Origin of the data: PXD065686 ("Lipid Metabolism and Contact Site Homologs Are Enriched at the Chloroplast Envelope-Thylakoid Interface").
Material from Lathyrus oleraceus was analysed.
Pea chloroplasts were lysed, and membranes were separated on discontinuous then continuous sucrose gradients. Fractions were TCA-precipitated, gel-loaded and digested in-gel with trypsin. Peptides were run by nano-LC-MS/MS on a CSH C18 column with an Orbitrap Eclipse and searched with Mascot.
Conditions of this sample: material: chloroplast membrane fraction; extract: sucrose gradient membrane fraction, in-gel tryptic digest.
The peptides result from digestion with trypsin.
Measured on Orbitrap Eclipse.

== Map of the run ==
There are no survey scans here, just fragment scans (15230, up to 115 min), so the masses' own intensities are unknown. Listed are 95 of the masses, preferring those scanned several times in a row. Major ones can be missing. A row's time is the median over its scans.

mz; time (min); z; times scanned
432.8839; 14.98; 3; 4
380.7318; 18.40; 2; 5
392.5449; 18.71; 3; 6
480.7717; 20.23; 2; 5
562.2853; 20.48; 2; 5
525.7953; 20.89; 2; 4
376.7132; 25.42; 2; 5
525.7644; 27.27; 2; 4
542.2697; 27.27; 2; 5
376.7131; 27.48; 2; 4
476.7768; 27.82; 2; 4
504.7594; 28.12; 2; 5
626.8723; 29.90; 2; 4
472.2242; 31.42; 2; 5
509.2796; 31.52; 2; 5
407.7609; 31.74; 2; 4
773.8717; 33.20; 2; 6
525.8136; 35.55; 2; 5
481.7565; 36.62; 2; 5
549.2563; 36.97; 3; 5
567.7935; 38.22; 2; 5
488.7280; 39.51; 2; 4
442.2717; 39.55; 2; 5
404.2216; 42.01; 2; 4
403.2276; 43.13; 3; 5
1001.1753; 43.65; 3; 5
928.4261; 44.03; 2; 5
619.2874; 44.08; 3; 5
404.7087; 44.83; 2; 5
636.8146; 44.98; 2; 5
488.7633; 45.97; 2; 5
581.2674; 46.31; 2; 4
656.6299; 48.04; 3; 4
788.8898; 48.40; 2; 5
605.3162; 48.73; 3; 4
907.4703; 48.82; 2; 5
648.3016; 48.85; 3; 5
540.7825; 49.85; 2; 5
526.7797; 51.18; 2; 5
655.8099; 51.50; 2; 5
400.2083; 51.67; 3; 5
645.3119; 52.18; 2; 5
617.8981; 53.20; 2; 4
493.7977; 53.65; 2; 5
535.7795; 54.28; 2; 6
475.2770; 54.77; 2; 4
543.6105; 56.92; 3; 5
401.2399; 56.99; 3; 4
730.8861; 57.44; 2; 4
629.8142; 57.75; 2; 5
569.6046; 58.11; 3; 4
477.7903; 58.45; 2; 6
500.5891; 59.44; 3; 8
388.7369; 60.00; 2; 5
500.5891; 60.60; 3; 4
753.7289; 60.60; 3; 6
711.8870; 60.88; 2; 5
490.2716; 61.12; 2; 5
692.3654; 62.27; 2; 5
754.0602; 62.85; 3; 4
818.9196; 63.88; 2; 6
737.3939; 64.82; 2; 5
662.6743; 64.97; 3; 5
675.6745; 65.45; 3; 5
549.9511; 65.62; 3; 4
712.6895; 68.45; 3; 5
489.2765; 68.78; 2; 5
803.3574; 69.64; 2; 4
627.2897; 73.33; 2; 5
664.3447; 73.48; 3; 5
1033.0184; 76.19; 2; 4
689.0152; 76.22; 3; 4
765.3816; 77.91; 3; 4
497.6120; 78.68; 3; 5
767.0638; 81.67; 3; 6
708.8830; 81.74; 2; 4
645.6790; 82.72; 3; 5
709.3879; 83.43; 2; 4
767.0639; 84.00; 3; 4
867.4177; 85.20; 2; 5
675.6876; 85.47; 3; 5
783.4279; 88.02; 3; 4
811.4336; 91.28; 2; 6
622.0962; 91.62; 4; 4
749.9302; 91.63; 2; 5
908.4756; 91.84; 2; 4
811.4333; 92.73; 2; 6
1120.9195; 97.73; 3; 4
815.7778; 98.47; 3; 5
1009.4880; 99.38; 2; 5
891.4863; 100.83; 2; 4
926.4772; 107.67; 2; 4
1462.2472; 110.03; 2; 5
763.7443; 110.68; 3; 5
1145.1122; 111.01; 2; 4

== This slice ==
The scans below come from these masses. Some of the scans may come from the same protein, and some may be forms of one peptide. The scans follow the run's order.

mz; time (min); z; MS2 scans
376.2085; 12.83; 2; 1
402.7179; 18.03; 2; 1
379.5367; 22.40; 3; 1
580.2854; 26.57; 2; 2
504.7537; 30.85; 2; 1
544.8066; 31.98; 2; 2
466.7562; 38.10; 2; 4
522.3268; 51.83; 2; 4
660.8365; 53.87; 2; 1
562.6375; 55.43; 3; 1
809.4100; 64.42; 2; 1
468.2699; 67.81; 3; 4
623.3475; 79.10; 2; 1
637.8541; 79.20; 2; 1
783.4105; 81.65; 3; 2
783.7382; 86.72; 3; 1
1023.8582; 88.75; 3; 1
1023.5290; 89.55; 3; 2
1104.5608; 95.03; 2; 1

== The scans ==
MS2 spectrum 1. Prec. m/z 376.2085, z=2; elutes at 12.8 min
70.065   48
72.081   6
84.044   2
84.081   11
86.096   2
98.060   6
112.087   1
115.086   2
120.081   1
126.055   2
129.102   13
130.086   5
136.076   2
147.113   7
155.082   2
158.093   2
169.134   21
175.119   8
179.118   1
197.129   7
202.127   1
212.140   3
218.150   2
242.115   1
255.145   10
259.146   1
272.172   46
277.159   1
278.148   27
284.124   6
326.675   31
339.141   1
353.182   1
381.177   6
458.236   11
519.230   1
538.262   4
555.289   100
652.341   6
Suggested sequence: VPPGEPR (near certain)
Fragment assignments:
imm. P 70.065
imm. V 72.081
imm. E-H2O 84.044
imm. R-NH3 112.087
internal-PG 155.082
y1-NH3 158.093
a2 169.134
y1 175.119
b2-H2O 179.118
b2 197.129
y2-NH3 255.145
y2 272.172
y5 2+ 278.148
internal-PGE 284.124
y6 2+ 326.675
internal-PPGE 381.177
y4 458.236
y5-NH3 538.262
y5 555.289
y6 652.341

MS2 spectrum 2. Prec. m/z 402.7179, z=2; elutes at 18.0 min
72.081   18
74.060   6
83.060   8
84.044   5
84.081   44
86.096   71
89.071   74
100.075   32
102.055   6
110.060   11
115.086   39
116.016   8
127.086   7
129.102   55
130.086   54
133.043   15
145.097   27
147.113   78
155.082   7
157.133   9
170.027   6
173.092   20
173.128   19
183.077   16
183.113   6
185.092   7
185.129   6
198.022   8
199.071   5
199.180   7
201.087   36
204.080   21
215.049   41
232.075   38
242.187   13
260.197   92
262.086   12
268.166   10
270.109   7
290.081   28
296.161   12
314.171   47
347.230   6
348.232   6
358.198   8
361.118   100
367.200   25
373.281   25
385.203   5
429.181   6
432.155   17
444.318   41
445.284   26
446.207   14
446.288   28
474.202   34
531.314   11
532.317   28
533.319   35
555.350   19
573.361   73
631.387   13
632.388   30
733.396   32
Suggested sequence: AC(+57.02)EAIIK (near certain)
Fragment assignments:
imm. E-H2O 84.044
imm. K-NH3 84.081
imm. L/I 86.096
imm. E 102.055
y1-H2O 129.102
y1-NH3 130.086
imm. C(cam) 133.043
y1 147.113
internal-AI-CO 157.133
internal-EA-CO 173.092
internal-EA-H2O 183.077
internal-AI 185.129
internal-EA 201.087
a2 204.080
b2 232.075
y2-H2O 242.187
y2 260.197
internal-C(+57.02)E-CO 262.086
internal-C(+57.02)E 290.081
internal-EAI-H2O 296.161
internal-EAI 314.171
y6-H2O 2+ 358.198
b3 361.118
y6 2+ 367.200
y3 373.281
b4 432.155
y4 444.318
internal-C(+57.02)EAI 474.202
y5-H2O 555.350
y5 573.361
y6 733.396

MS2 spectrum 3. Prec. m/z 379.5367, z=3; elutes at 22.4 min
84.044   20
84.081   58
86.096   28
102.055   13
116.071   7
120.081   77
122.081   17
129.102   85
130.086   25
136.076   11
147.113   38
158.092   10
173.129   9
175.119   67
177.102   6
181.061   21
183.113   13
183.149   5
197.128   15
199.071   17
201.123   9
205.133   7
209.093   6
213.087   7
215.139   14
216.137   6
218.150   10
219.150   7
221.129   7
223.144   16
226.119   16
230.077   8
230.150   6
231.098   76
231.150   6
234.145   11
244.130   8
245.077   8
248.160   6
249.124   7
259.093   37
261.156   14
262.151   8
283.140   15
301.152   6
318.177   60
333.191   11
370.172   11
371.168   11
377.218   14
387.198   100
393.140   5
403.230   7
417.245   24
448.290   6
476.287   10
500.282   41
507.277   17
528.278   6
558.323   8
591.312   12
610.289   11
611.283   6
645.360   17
Suggested sequence: KTFVDEVGNK (near certain)
Fragment assignments:
imm. E-H2O 84.044
imm. K-NH3 84.081
imm. E 102.055
imm. F 120.081
y1-H2O 129.102
y1-NH3 130.086
y1 147.113
b2 230.150
y2-NH3 244.130
y2 261.156
y3-NH3 301.152
y3 318.177
b3 377.218
y4 417.245
a4 448.290
b4 476.287
y5-H2O 528.278
b5 591.312

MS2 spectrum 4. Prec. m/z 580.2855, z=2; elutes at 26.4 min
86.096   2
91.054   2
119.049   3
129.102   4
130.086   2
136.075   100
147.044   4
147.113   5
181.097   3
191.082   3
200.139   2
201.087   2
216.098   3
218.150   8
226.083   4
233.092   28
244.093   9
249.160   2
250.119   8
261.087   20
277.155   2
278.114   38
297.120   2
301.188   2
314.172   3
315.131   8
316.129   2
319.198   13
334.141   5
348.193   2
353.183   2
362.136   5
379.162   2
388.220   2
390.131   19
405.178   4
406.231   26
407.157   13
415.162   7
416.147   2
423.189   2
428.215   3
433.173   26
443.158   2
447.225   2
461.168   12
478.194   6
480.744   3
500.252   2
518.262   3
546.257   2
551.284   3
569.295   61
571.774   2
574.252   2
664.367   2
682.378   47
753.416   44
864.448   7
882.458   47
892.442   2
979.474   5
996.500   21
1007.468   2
Suggested sequence: YNEAIYSTAK (near certain)
Fragment assignments:
imm. L/I 86.096
y1-H2O 129.102
y1-NH3 130.086
imm. Y 136.075
y1 147.113
y2-H2O 200.139
internal-EA 201.087
internal-NE-CO 216.098
y2 218.150
internal-NE-H2O 226.083
internal-NE 244.093
internal-IY-CO 249.160
a2 250.119
b2-NH3 261.087
internal-IY 277.155
b2 278.114
internal-NEA-H2O 297.120
y3-H2O 301.188
internal-EAI 314.172
internal-NEA 315.131
y3 319.198
internal-AIY 348.193
a3 379.162
y4-H2O 388.220
b3-NH3 390.131
y4 406.231
b3 407.157
internal-YSTA 423.189
internal-NEAI 428.215
b4-NH3 461.168
b4 478.194
y5-H2O 551.284
y5 569.295
parent-NH3 2+ 571.774
b5-NH3 574.252
y6-H2O 664.367
y6 682.378
y7 753.416
y8-H2O 864.448
y8 882.458
y9-NH3 979.474
y9 996.500

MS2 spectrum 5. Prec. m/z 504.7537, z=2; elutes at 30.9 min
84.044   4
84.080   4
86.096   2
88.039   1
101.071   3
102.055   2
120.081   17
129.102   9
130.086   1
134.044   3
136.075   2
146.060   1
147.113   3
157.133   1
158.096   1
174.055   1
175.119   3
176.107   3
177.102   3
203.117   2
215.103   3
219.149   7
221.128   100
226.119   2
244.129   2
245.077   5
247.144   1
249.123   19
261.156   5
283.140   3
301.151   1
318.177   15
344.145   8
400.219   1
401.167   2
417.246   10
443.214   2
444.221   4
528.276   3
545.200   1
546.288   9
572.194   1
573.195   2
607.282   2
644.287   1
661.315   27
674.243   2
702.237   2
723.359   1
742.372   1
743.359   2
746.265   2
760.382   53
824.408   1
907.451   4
Relative to scan 3, this peptide measures about 128.10 Da lighter. Recurring here: scan 3's y1, y2, y3 and y4. Moved by the same mass: that scan's b3 to 249.123 (b2 here).
Suggested sequence: TFVDEVGNK (near certain)
Fragment assignments:
imm. E-H2O 84.044
imm. K-NH3 84.080
imm. D 88.039
imm. E 102.055
imm. F 120.081
y1-H2O 129.102
y1-NH3 130.086
y1 147.113
internal-VD 215.103
internal-FV-CO 219.149
a2 221.128
y2-NH3 244.129
internal-DE 245.077
internal-FV 247.144
b2 249.123
y2 261.156
y3-NH3 301.151
y3 318.177
internal-VDE 344.145
y4-NH3 400.219
internal-DEVG 401.167
y4 417.246
internal-VDEV 443.214
y5-H2O 528.276
y5 546.288
y6-NH3 644.287
y6 661.315
y7-H2O 742.372
y7-NH3 743.359
y7 760.382
y8 907.451

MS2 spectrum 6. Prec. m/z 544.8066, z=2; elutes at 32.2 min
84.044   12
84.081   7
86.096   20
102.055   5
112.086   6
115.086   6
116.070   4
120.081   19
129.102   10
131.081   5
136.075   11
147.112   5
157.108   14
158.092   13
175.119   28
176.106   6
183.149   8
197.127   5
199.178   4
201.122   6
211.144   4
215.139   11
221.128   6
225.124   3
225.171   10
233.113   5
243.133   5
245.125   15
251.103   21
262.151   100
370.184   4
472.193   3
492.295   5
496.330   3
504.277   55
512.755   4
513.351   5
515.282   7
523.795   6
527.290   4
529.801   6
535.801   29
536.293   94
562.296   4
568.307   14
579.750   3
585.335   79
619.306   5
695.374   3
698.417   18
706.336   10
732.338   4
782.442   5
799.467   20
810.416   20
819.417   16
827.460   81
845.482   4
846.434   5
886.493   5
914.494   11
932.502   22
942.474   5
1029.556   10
Suggested sequence: RLLSDLESR (near certain)
Fragment assignments:
imm. E-H2O 84.044
imm. L/I 86.096
imm. E 102.055
imm. R-NH3 112.086
y1-H2O 157.108
y1-NH3 158.092
y1 175.119
internal-LS 201.122
internal-LE-CO 215.139
internal-LE-H2O 225.124
internal-LE 243.133
y2-NH3 245.125
y2 262.151
y4 504.277
parent-H2O 2+ 535.801
parent-NH3 2+ 536.293
b5-NH3 568.307
b5 585.335
y5 619.306
b6 698.417
y6 706.336
a7 799.467
y7 819.417
b7 827.460
a8 886.493
b8 914.494
y8 932.502

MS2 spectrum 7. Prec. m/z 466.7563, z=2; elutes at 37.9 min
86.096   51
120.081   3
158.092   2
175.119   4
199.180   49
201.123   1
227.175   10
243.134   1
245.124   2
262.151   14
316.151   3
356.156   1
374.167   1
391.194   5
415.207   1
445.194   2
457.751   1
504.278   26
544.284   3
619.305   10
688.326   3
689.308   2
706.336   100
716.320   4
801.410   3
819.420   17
Against scan 6, the neutral mass is about 156.10 Da lighter. The peaks in common include that scan's y1, y2, y4, y5, y6 and y7.
Suggested sequence: LLSDLESR (near certain)
Fragment assignments:
imm. L/I 86.096
y1-NH3 158.092
y1 175.119
a2 199.180
internal-LS 201.123
b2 227.175
internal-LE 243.134
y2-NH3 245.124
y2 262.151
internal-LSD 316.151
y3-NH3 374.167
y3 391.194
internal-SDLE 445.194
parent-H2O 2+ 457.751
y4 504.278
y5 619.305
y6-H2O 688.326
y6-NH3 689.308
y6 706.336
y7-H2O 801.410
y7 819.420

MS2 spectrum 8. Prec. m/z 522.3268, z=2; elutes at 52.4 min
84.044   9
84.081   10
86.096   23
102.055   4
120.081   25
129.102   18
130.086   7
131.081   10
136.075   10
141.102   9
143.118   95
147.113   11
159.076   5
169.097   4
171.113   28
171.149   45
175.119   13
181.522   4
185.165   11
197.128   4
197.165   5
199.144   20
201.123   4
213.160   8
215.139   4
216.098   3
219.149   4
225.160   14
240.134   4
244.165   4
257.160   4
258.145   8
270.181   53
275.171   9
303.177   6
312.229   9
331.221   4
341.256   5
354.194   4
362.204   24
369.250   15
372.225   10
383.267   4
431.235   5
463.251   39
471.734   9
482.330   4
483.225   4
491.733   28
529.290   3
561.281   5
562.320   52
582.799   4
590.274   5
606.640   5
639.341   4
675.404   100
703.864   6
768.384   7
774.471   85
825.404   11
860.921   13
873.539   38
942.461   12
Suggested sequence: GIVVLVTSQK (near certain)
Fragment assignments:
imm. Q-NH3 84.044
imm. K-NH3 84.081
imm. L/I 86.096
y1-H2O 129.102
y1-NH3 130.086
a2 143.118
y1 147.113
b2 171.113
internal-VV-CO 171.149
internal-IV-CO 185.165
internal-VV 199.144
internal-VT 201.123
internal-IV 213.160
internal-SQ 216.098
y2-H2O 257.160
y2-NH3 258.145
b3 270.181
y2 275.171
internal-IVV 312.229
a4 341.256
y3 362.204
b4 369.250
y4 463.251
b5 482.330
y5 562.320
y6 675.404
y7 774.471
y8 873.539

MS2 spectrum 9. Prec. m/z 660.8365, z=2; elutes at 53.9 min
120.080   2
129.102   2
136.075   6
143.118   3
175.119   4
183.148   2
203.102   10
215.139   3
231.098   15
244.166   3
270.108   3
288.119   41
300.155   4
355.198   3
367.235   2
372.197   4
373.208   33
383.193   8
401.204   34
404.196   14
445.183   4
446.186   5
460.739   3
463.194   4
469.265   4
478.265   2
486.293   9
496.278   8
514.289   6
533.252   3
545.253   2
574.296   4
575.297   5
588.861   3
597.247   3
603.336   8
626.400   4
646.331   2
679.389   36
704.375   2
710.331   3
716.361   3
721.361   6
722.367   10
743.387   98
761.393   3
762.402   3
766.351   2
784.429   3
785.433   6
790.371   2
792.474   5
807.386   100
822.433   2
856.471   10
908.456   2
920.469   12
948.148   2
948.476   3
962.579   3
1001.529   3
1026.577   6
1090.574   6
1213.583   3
Suggested sequence: TEGLIPIQM(+15.99)M(+15.99)R (near certain)
Fragment assignments:
y1 175.119
a2 203.102
b2 231.098
b3-H2O 270.108
b3 288.119
internal-EGL 300.155
y6-CH4SO 2+ 372.197
a4 373.208
b4-H2O 383.193
b4 401.204
y6 2+ 404.196
y7 2+ 460.739
a5 486.293
b5-H2O 496.278
b5 514.289
y4-CH4SO 533.252
y4 597.247
y5-CH4SO 646.331
y5 710.331
y6-CH4SO 743.387
y6 807.386
y7-CH4SO 856.471
y7 920.469
y9-CH4SO 1026.577
y9 1090.574

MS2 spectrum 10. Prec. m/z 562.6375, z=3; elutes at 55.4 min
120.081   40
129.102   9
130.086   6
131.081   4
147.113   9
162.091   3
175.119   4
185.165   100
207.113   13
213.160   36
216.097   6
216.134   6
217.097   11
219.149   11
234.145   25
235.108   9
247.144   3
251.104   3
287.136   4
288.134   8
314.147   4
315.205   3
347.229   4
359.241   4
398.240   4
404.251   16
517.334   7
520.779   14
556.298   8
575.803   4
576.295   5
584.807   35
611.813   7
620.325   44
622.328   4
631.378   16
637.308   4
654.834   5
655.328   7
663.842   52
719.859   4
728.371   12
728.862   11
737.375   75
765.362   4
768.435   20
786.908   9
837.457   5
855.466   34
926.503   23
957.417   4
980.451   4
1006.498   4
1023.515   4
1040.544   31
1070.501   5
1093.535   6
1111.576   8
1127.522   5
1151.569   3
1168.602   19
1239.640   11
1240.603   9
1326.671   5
Suggested sequence: IVFSAGANASHNLGLSK (near certain)
Fragment assignments:
imm. F 120.081
y1-H2O 129.102
y1-NH3 130.086
y1 147.113
a2 185.165
internal-FS-CO 207.113
b2 213.160
internal-SAG 216.097
y2-H2O 216.134
internal-FS-H2O 217.097
internal-VF-CO 219.149
y2 234.145
internal-FS 235.108
internal-VF 247.144
internal-SAGA 287.136
internal-AGAN 314.147
y3 347.229
internal-NLGL 398.240
y4 404.251
y5 517.334
y10 2+ 520.779
y11 2+ 556.298
y12-H2O 2+ 575.803
y12-NH3 2+ 576.295
y12 2+ 584.807
y13-NH3 2+ 611.813
y13 2+ 620.325
y6 631.378
y14-H2O 2+ 654.834
y14-NH3 2+ 655.328
y14 2+ 663.842
y15-H2O 2+ 728.371
y15-NH3 2+ 728.862
y15 2+ 737.375
y7 768.435
y16 2+ 786.908
y8-H2O 837.457
y8 855.466
y9 926.503
y10-NH3 1023.515
y10 1040.544
y11 1111.576
b12-H2O 1151.569
y12 1168.602
y13 1239.640
y14 1326.671

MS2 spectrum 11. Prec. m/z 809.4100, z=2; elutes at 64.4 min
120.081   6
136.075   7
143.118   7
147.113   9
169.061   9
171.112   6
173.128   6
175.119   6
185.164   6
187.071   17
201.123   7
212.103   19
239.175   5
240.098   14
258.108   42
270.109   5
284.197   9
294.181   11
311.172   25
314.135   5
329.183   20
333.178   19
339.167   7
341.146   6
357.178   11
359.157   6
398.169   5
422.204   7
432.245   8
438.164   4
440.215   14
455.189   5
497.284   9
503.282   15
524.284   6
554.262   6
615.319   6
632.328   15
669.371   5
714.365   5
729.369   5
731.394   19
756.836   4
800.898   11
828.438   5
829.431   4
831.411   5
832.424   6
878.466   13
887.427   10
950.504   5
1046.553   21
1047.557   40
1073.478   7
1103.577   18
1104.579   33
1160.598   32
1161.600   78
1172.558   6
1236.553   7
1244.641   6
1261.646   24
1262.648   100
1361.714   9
Suggested sequence: EGAVTGGPAFVQ(+0.98)AVGEK (near certain)
Fragment assignments:
imm. F 120.081
y1 147.113
b2-H2O 169.061
b2 187.071
internal-GGP 212.103
b3-H2O 240.098
b3 258.108
a4 329.183
y3 333.178
b4-H2O 339.167
b4 357.178
y4 432.245
b5-H2O 440.215
y5 503.282
b7-H2O 554.262
internal-PAFVQ(+0.98)A 615.319
y6 632.328
y7-NH3 714.365
y7 731.394
parent-NH3 2+ 800.898
y8 878.466
b10 887.427
y10 1046.553
y11 1103.577
y12 1160.598
y13 1261.646

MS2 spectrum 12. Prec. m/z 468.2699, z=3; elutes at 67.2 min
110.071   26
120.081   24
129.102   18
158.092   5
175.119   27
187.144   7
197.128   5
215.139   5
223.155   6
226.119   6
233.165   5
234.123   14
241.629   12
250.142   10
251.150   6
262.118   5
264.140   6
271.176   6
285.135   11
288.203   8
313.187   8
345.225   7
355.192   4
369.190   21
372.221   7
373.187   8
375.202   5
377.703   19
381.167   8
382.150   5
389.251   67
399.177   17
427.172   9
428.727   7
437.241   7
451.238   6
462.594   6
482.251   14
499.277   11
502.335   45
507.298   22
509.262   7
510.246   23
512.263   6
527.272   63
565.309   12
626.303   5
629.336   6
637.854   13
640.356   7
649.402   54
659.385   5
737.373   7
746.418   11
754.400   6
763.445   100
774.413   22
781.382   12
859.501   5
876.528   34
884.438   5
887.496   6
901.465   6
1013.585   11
Suggested sequence: KNFHINFITLR (near certain)
Fragment assignments:
imm. H 110.071
imm. F 120.081
y1-NH3 158.092
y1 175.119
internal-IT-CO 187.144
internal-IT-H2O 197.128
internal-IT 215.139
internal-HI-CO 223.155
b2-NH3 226.119
internal-NF-CO 234.123
internal-HI 251.150
internal-NF 262.118
b4 2+ 264.140
y2-NH3 271.176
internal-FH 285.135
y2 288.203
b6-NH3 2+ 369.190
y3-NH3 372.221
b3-NH3 373.187
internal-INF 375.202
b6 2+ 377.703
y3 389.251
internal-NFH 399.177
b7 2+ 451.238
parent-NH3 3+ 462.594
a4 499.277
y4 502.335
y8 2+ 507.298
b4-H2O 509.262
b4-NH3 510.246
internal-NFHI 512.263
b4 527.272
y10-NH3 2+ 629.336
y10 2+ 637.854
b5 640.356
y5 649.402
b6-NH3 737.373
y6-NH3 746.418
b6 754.400
y6 763.445
y7-NH3 859.501
y7 876.528
b7-NH3 884.438
b7 901.465
y8 1013.585
Likely interfering peptide: IAQIPVSEGYLGR [z=3] - b3 313.187, y3 345.225, y5 565.309, y7 781.382

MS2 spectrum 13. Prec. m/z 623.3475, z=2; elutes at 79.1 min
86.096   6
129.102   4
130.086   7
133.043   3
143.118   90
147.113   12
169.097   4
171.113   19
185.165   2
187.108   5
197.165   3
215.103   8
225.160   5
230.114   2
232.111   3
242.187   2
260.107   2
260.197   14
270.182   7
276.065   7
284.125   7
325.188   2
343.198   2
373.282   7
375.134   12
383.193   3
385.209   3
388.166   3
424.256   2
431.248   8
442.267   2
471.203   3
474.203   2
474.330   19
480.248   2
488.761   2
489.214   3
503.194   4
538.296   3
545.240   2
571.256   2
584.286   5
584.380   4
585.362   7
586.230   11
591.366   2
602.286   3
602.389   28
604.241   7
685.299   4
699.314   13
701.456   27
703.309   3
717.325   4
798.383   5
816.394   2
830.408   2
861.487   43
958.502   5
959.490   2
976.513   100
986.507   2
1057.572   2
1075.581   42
Suggested sequence: GIVDC(+57.02)VQTIIK (near certain)
Fragment assignments:
imm. L/I 86.096
y1-H2O 129.102
y1-NH3 130.086
imm. C(cam) 133.043
a2 143.118
y1 147.113
b2 171.113
internal-VD-CO 187.108
internal-VD 215.103
internal-QT 230.114
internal-C(+57.02)V-CO 232.111
a3 242.187
internal-C(+57.02)V 260.107
y2 260.197
b3 270.182
internal-DC(+57.02) 276.065
internal-QTI-H2O 325.188
internal-QTI 343.198
y3 373.282
internal-VDC(+57.02) 375.134
b4 385.209
internal-C(+57.02)VQ 388.166
y7 2+ 431.248
internal-VQTI 442.267
internal-VDC(+57.02)V 474.203
y4 474.330
y8-NH3 2+ 480.248
y8 2+ 488.761
internal-C(+57.02)VQT 489.214
internal-DC(+57.02)VQ 503.194
y9 2+ 538.296
b5 545.240
y5-H2O 584.380
y5-NH3 585.362
y5 602.389
y6 701.456
y7 861.487
y8-H2O 958.502
y8-NH3 959.490
y8 976.513
b9 986.507
y9-H2O 1057.572
y9 1075.581

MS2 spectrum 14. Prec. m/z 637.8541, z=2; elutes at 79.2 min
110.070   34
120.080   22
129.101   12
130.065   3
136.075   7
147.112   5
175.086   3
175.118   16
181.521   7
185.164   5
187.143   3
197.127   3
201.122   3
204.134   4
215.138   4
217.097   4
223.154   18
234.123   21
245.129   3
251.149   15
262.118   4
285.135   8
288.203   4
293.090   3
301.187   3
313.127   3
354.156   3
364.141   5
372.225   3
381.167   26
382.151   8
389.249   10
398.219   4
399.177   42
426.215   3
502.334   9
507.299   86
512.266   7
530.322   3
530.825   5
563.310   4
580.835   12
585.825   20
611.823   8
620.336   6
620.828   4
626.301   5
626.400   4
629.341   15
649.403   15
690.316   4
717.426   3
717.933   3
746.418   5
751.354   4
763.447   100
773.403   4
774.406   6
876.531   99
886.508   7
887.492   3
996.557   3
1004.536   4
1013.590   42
Compared with scan 12, the neutral mass is about 128.09 Da lighter. Shared peaks include that scan's y2, y3, y4, y5, y6, y7, y8 and y8 2+. Moved by the same mass: that scan's b4 to 399.177 (b3 here), b5 to 512.266 (b4 here), b6 to 626.301 (b5 here).
Suggested sequence: NFHINFITLR (near certain)
Fragment assignments:
imm. H 110.070
imm. F 120.080
y1 175.118
internal-IT-CO 187.143
internal-IT-H2O 197.127
internal-IT 215.138
internal-HI-CO 223.154
a2 234.123
internal-HI 251.149
b2 262.118
internal-FH 285.135
y2 288.203
y3-NH3 372.225
b3-H2O 381.167
b3-NH3 382.151
y3 389.249
internal-FHI 398.219
b3 399.177
y4 502.334
y8 2+ 507.299
b4 512.266
y9 2+ 580.835
b5 626.301
parent-NH3 2+ 629.341
y5 649.403
y6-NH3 746.418
y6 763.447
y7 876.531
y8-NH3 996.557
y8 1013.590

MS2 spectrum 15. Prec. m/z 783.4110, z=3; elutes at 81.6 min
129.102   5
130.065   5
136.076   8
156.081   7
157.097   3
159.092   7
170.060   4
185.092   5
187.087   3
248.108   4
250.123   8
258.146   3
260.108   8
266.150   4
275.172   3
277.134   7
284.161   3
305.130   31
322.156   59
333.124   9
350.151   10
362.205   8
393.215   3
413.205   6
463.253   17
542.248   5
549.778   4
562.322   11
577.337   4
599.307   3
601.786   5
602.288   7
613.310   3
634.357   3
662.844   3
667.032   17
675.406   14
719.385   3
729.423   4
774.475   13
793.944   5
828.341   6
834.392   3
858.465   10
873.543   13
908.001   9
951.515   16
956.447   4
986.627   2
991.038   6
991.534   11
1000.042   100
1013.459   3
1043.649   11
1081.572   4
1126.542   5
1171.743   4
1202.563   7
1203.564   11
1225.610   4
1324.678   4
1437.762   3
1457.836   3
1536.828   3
Against scan 8, this peptide measures about 1304.57 Da heavier. Shared peaks include scan 8's y2, y3, y4, y5, y6, y7 and y8.
Suggested sequence: WYPSVEEGNDKGIVVLVTSQK (near certain)
Fragment assignments:
y1-H2O 129.102
imm. Y 136.076
internal-PS-CO 157.097
imm. W 159.092
internal-PS 185.092
y2-NH3 258.146
internal-PSV-H2O 266.150
y2 275.172
internal-PSV 284.161
a2 322.156
b2 350.151
y3 362.205
internal-PSVE 413.205
y4 463.253
internal-PSVEE 542.248
y5 562.322
y19 3+ 667.032
y6 675.406
y14 2+ 729.423
y7 774.475
y15 2+ 793.944
y16 2+ 858.465
y8 873.543
y17 2+ 908.001
y18 2+ 951.515
y9 986.627
y19-H2O 2+ 991.038
y19-NH3 2+ 991.534
y19 2+ 1000.042
y10 1043.649
y20 2+ 1081.572
y11 1171.743
y14 1457.836

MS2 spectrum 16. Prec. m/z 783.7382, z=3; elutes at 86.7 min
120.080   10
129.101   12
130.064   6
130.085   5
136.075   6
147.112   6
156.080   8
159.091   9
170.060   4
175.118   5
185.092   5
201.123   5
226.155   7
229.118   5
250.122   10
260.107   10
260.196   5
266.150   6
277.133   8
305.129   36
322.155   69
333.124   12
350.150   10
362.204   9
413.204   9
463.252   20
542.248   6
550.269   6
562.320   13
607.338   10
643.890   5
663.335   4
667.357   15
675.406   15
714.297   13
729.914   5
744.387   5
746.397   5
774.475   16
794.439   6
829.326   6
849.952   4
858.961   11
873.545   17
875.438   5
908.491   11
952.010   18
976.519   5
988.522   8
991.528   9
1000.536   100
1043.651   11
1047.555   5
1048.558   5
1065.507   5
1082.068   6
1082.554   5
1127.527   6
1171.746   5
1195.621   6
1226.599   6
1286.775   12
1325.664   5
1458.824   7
Relative to scan 15, this peptide measures about 0.98 Da heavier. Recurring here: scan 15's y3, y4, y5, y6, y7, y8, y10 and y11. Moved by the same mass, divided by the ion's charge: scan 15's y14 to 1458.824, y14 2+ to 729.914, y15 2+ to 794.439, y16 2+ to 858.961, y17 2+ to 908.491.
Suggested sequence: WYPSVEEGN(+0.98)DKGIVVLVTSQK (near certain)
Fragment assignments:
y1-H2O 129.101
y1-NH3 130.085
imm. Y 136.075
y1 147.112
imm. W 159.091
internal-PS 185.092
internal-VT 201.123
internal-VE 229.118
a2 322.155
b2 350.150
y3 362.204
internal-PSVE 413.204
y4 463.252
internal-PSVEE 542.248
y5 562.320
y12 2+ 643.890
y19 3+ 667.357
y6 675.406
y14 2+ 729.914
y7 774.475
y15 2+ 794.439
y16-H2O 2+ 849.952
y16 2+ 858.961
y8 873.545
y17 2+ 908.491
y18 2+ 952.010
y19-H2O 2+ 991.528
y19 2+ 1000.536
y10 1043.651
y20 2+ 1082.068
y11 1171.746
y12 1286.775
y14 1458.824

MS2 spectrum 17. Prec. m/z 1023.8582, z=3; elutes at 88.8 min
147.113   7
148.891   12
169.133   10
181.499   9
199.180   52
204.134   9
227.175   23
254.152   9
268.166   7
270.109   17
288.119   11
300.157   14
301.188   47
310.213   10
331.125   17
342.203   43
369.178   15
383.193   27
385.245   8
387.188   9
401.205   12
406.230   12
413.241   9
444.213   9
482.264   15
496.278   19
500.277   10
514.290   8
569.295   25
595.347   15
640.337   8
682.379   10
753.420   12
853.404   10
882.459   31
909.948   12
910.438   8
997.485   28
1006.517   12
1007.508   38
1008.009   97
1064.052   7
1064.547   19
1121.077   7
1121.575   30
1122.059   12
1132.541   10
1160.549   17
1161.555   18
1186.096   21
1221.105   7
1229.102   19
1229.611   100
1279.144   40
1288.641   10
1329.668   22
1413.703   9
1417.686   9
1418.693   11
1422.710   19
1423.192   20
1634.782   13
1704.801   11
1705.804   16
Relative to scan 4, the neutral mass is about 1910.00 Da heavier. The peaks in common include that scan's y1, y4, y5, y6, y7 and y8.
Suggested sequence: ILDATVSENLPVLATDEKYN(+0.98)EAIYSTAK (near certain)
Fragment assignments:
y1 147.113
a2 199.180
b2 227.175
internal-DAT-H2O 270.109
internal-DAT 288.119
internal-LDA 300.157
y3-H2O 301.188
internal-LPV 310.213
internal-SEN 331.125
b3 342.203
a4 385.245
internal-DATV 387.188
internal-LDAT 401.205
y4 406.230
b4 413.241
internal-SENL 444.213
b5-H2O 496.278
b5 514.290
y5 569.295
b6-H2O 595.347
y6 682.379
y7 753.420
y8 882.459
y9 997.485
y18 2+ 1007.508
y19 2+ 1064.052
y20 2+ 1121.077
y10 1160.549
y10 iso1 1161.555
y22 2+ 1229.102
y11 1288.641
y12 1417.686
y12 iso1 1418.693
y15 1704.801
y15 iso1 1705.804

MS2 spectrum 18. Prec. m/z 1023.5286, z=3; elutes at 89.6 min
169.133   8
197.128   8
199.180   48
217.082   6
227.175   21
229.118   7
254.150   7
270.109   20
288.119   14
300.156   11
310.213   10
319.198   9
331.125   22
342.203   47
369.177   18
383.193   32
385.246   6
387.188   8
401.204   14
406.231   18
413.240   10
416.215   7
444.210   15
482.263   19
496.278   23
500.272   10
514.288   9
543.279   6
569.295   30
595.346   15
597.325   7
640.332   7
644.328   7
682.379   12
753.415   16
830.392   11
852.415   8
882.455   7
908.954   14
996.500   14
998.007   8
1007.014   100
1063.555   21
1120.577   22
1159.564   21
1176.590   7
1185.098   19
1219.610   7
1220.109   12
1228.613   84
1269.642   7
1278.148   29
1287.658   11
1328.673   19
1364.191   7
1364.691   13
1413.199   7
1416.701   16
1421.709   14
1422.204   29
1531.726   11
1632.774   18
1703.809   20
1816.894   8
Against scan 17, the neutral mass is about 0.99 Da lighter. Recurring here: that scan's b3, b4, b5, y4, y5, y6, y7 and y8. Moved by the same mass: scan 17's y9 to 996.500, y10 to 1159.564, y11 to 1287.658, y12 to 1416.701, y15 to 1703.809.
Suggested sequence: ILDATVSENLPVLATDEKYNEAIYSTAK (near certain)
Fragment assignments:
internal-PV-CO 169.133
internal-PV 197.128
a2 199.180
internal-SE 217.082
b2 227.175
internal-LD 229.118
internal-DAT-H2O 270.109
internal-DAT 288.119
internal-LDA 300.156
internal-LPV 310.213
y3 319.198
internal-SEN 331.125
b3 342.203
a4 385.246
internal-DATV 387.188
internal-LDAT 401.204
y4 406.231
b4 413.240
internal-SENL 444.210
b5-H2O 496.278
b5 514.288
y5 569.295
b6-H2O 595.346
internal-PVLATD 597.325
y11 2+ 644.328
y6 682.379
y7 753.415
y15 2+ 852.415
y8 882.455
y16 2+ 908.954
y9 996.500
y18-H2O 2+ 998.007
y18 2+ 1007.014
y19 2+ 1063.555
y20 2+ 1120.577
y10 1159.564
y21-NH3 2+ 1176.590
y21 2+ 1185.098
y22-H2O 2+ 1219.610
y22-NH3 2+ 1220.109
y22 2+ 1228.613
y11-H2O 1269.642
y23 2+ 1278.148
y11 1287.658
y24 2+ 1328.673
y25 2+ 1364.191
y25 2+ iso1 1364.691
y26-NH3 2+ 1413.199
y12 1416.701
y26 2+ 1421.709
y26 2+ iso1 1422.204
y13 1531.726
y14 1632.774
y15 1703.809
y16 1816.894

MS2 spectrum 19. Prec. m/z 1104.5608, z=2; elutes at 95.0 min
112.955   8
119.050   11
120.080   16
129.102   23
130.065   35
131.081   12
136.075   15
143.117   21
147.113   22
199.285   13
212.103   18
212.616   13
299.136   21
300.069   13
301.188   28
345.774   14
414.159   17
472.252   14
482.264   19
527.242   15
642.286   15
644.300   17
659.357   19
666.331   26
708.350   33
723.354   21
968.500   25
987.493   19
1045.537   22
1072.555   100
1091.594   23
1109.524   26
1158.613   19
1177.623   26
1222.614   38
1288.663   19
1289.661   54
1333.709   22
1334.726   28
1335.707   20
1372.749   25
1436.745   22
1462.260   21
Against scan 13, this peptide measures about 962.43 Da heavier. The peaks in common include scan 13's y1. Shifted by that mass: that scan's y2 to 1222.614 (y11 here), y3 to 1335.707 (y12 here), y4 to 1436.745 (y13 here).
Suggested sequence: GIVDC(+57.02)VQTIIKEEGPGAFM(+15.99)K (very likely)
Fragment assignments:
imm. F 120.080
y1-H2O 129.102
a2 143.117
y1 147.113
internal-GPG 212.103
b6 644.300
y12-H2O 2+ 659.357
y6 666.331
y7 723.354
b9-H2O 968.500
y10-CH4SO 1045.537
parent-CH4SO 2+ 1072.555
y10 1109.524
y11-CH4SO 1158.613
y11 1222.614
y12 1335.707
y13-CH4SO 1372.749
y13 1436.745

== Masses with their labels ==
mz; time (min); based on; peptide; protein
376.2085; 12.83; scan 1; VPPGEPR; DUF7148 domain-containing protein (A0A9D4W4L0)
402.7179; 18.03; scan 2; AC(+57.02)EAIIK; rpl22
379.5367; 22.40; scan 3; KTFVDEVGNK; Protein COFACTOR ASSEMBLY OF COMPLEX C SUBUNIT B ccb1 (A0A9D4Y0G2)
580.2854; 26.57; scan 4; YNEAIYSTAK; TPM domain-containing protein (A0A9D4WBK9)
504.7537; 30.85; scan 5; TFVDEVGNK; Protein COFACTOR ASSEMBLY OF COMPLEX C SUBUNIT B ccb1 (A0A9D4Y0G2)
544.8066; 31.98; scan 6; RLLSDLESR; TPM domain-containing protein (A0A9D4WBK9)
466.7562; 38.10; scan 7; LLSDLESR; TPM domain-containing protein (A0A9D4WBK9)
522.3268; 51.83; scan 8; GIVVLVTSQK; TPM domain-containing protein (A0A9D4WBK9)
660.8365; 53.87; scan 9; TEGLIPIQM(+15.99)M(+15.99)R; Thioredoxin domain-containing protein (A0A9D4WYK3)
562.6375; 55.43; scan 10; IVFSAGANASHNLGLSK; rpl22
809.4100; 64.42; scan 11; EGAVTGGPAFVQ(+0.98)AVGEK; TPM domain-containing protein (A0A9D4WBK9)
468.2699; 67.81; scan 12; KNFHINFITLR; TPM domain-containing protein (A0A9D4WBK9)
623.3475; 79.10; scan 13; GIVDC(+57.02)VQTIIK; S-adenosylmethionine carrier 1 (A0A9D4ZUQ4)
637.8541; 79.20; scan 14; NFHINFITLR; TPM domain-containing protein (A0A9D4WBK9)
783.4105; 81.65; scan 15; WYPSVEEGNDKGIVVLVTSQK; TPM domain-containing protein (A0A9D4WBK9)
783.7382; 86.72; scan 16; WYPSVEEGN(+0.98)DKGIVVLVTSQK; TPM domain-containing protein (A0A9D4WBK9)
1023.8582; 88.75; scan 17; ILDATVSENLPVLATDEKYN(+0.98)EAIYSTAK; TPM domain-containing protein (A0A9D4WBK9)
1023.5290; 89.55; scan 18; ILDATVSENLPVLATDEKYNEAIYSTAK; TPM domain-containing protein (A0A9D4WBK9)
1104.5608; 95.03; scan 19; GIVDC(+57.02)VQTIIKEEGPGAFM(+15.99)K; S-adenosylmethionine carrier 1 (A0A9D4ZUQ4)

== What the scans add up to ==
- Scans 2 and 10: 2 peptides of Large ribosomal subunit protein uL22c (rpl22, P23408). These scans cover residues 126-149 of its 204 residues.
- Scans 3 and 5: 2 peptides of Protein COFACTOR ASSEMBLY OF COMPLEX C SUBUNIT B ccb1 (KIW84_033119, A0A9D4Y0G2). These scans cover residues 108-117 of its 257 residues.
- Scans 4, 6, 7, 8, 11, 12, 14, 15, 16, 17 and 18: 9 peptides of TPM domain-containing protein (KIW84_064017, A0A9D4WBK9). These scans cover residues 121-140 and 159-224 of its 289 residues.
- Scans 13 and 19: 2 peptides of S-adenosylmethionine carrier 1 (KIW84_071365, A0A9D4ZUQ4). These scans cover residues 260-279 of its 324 residues.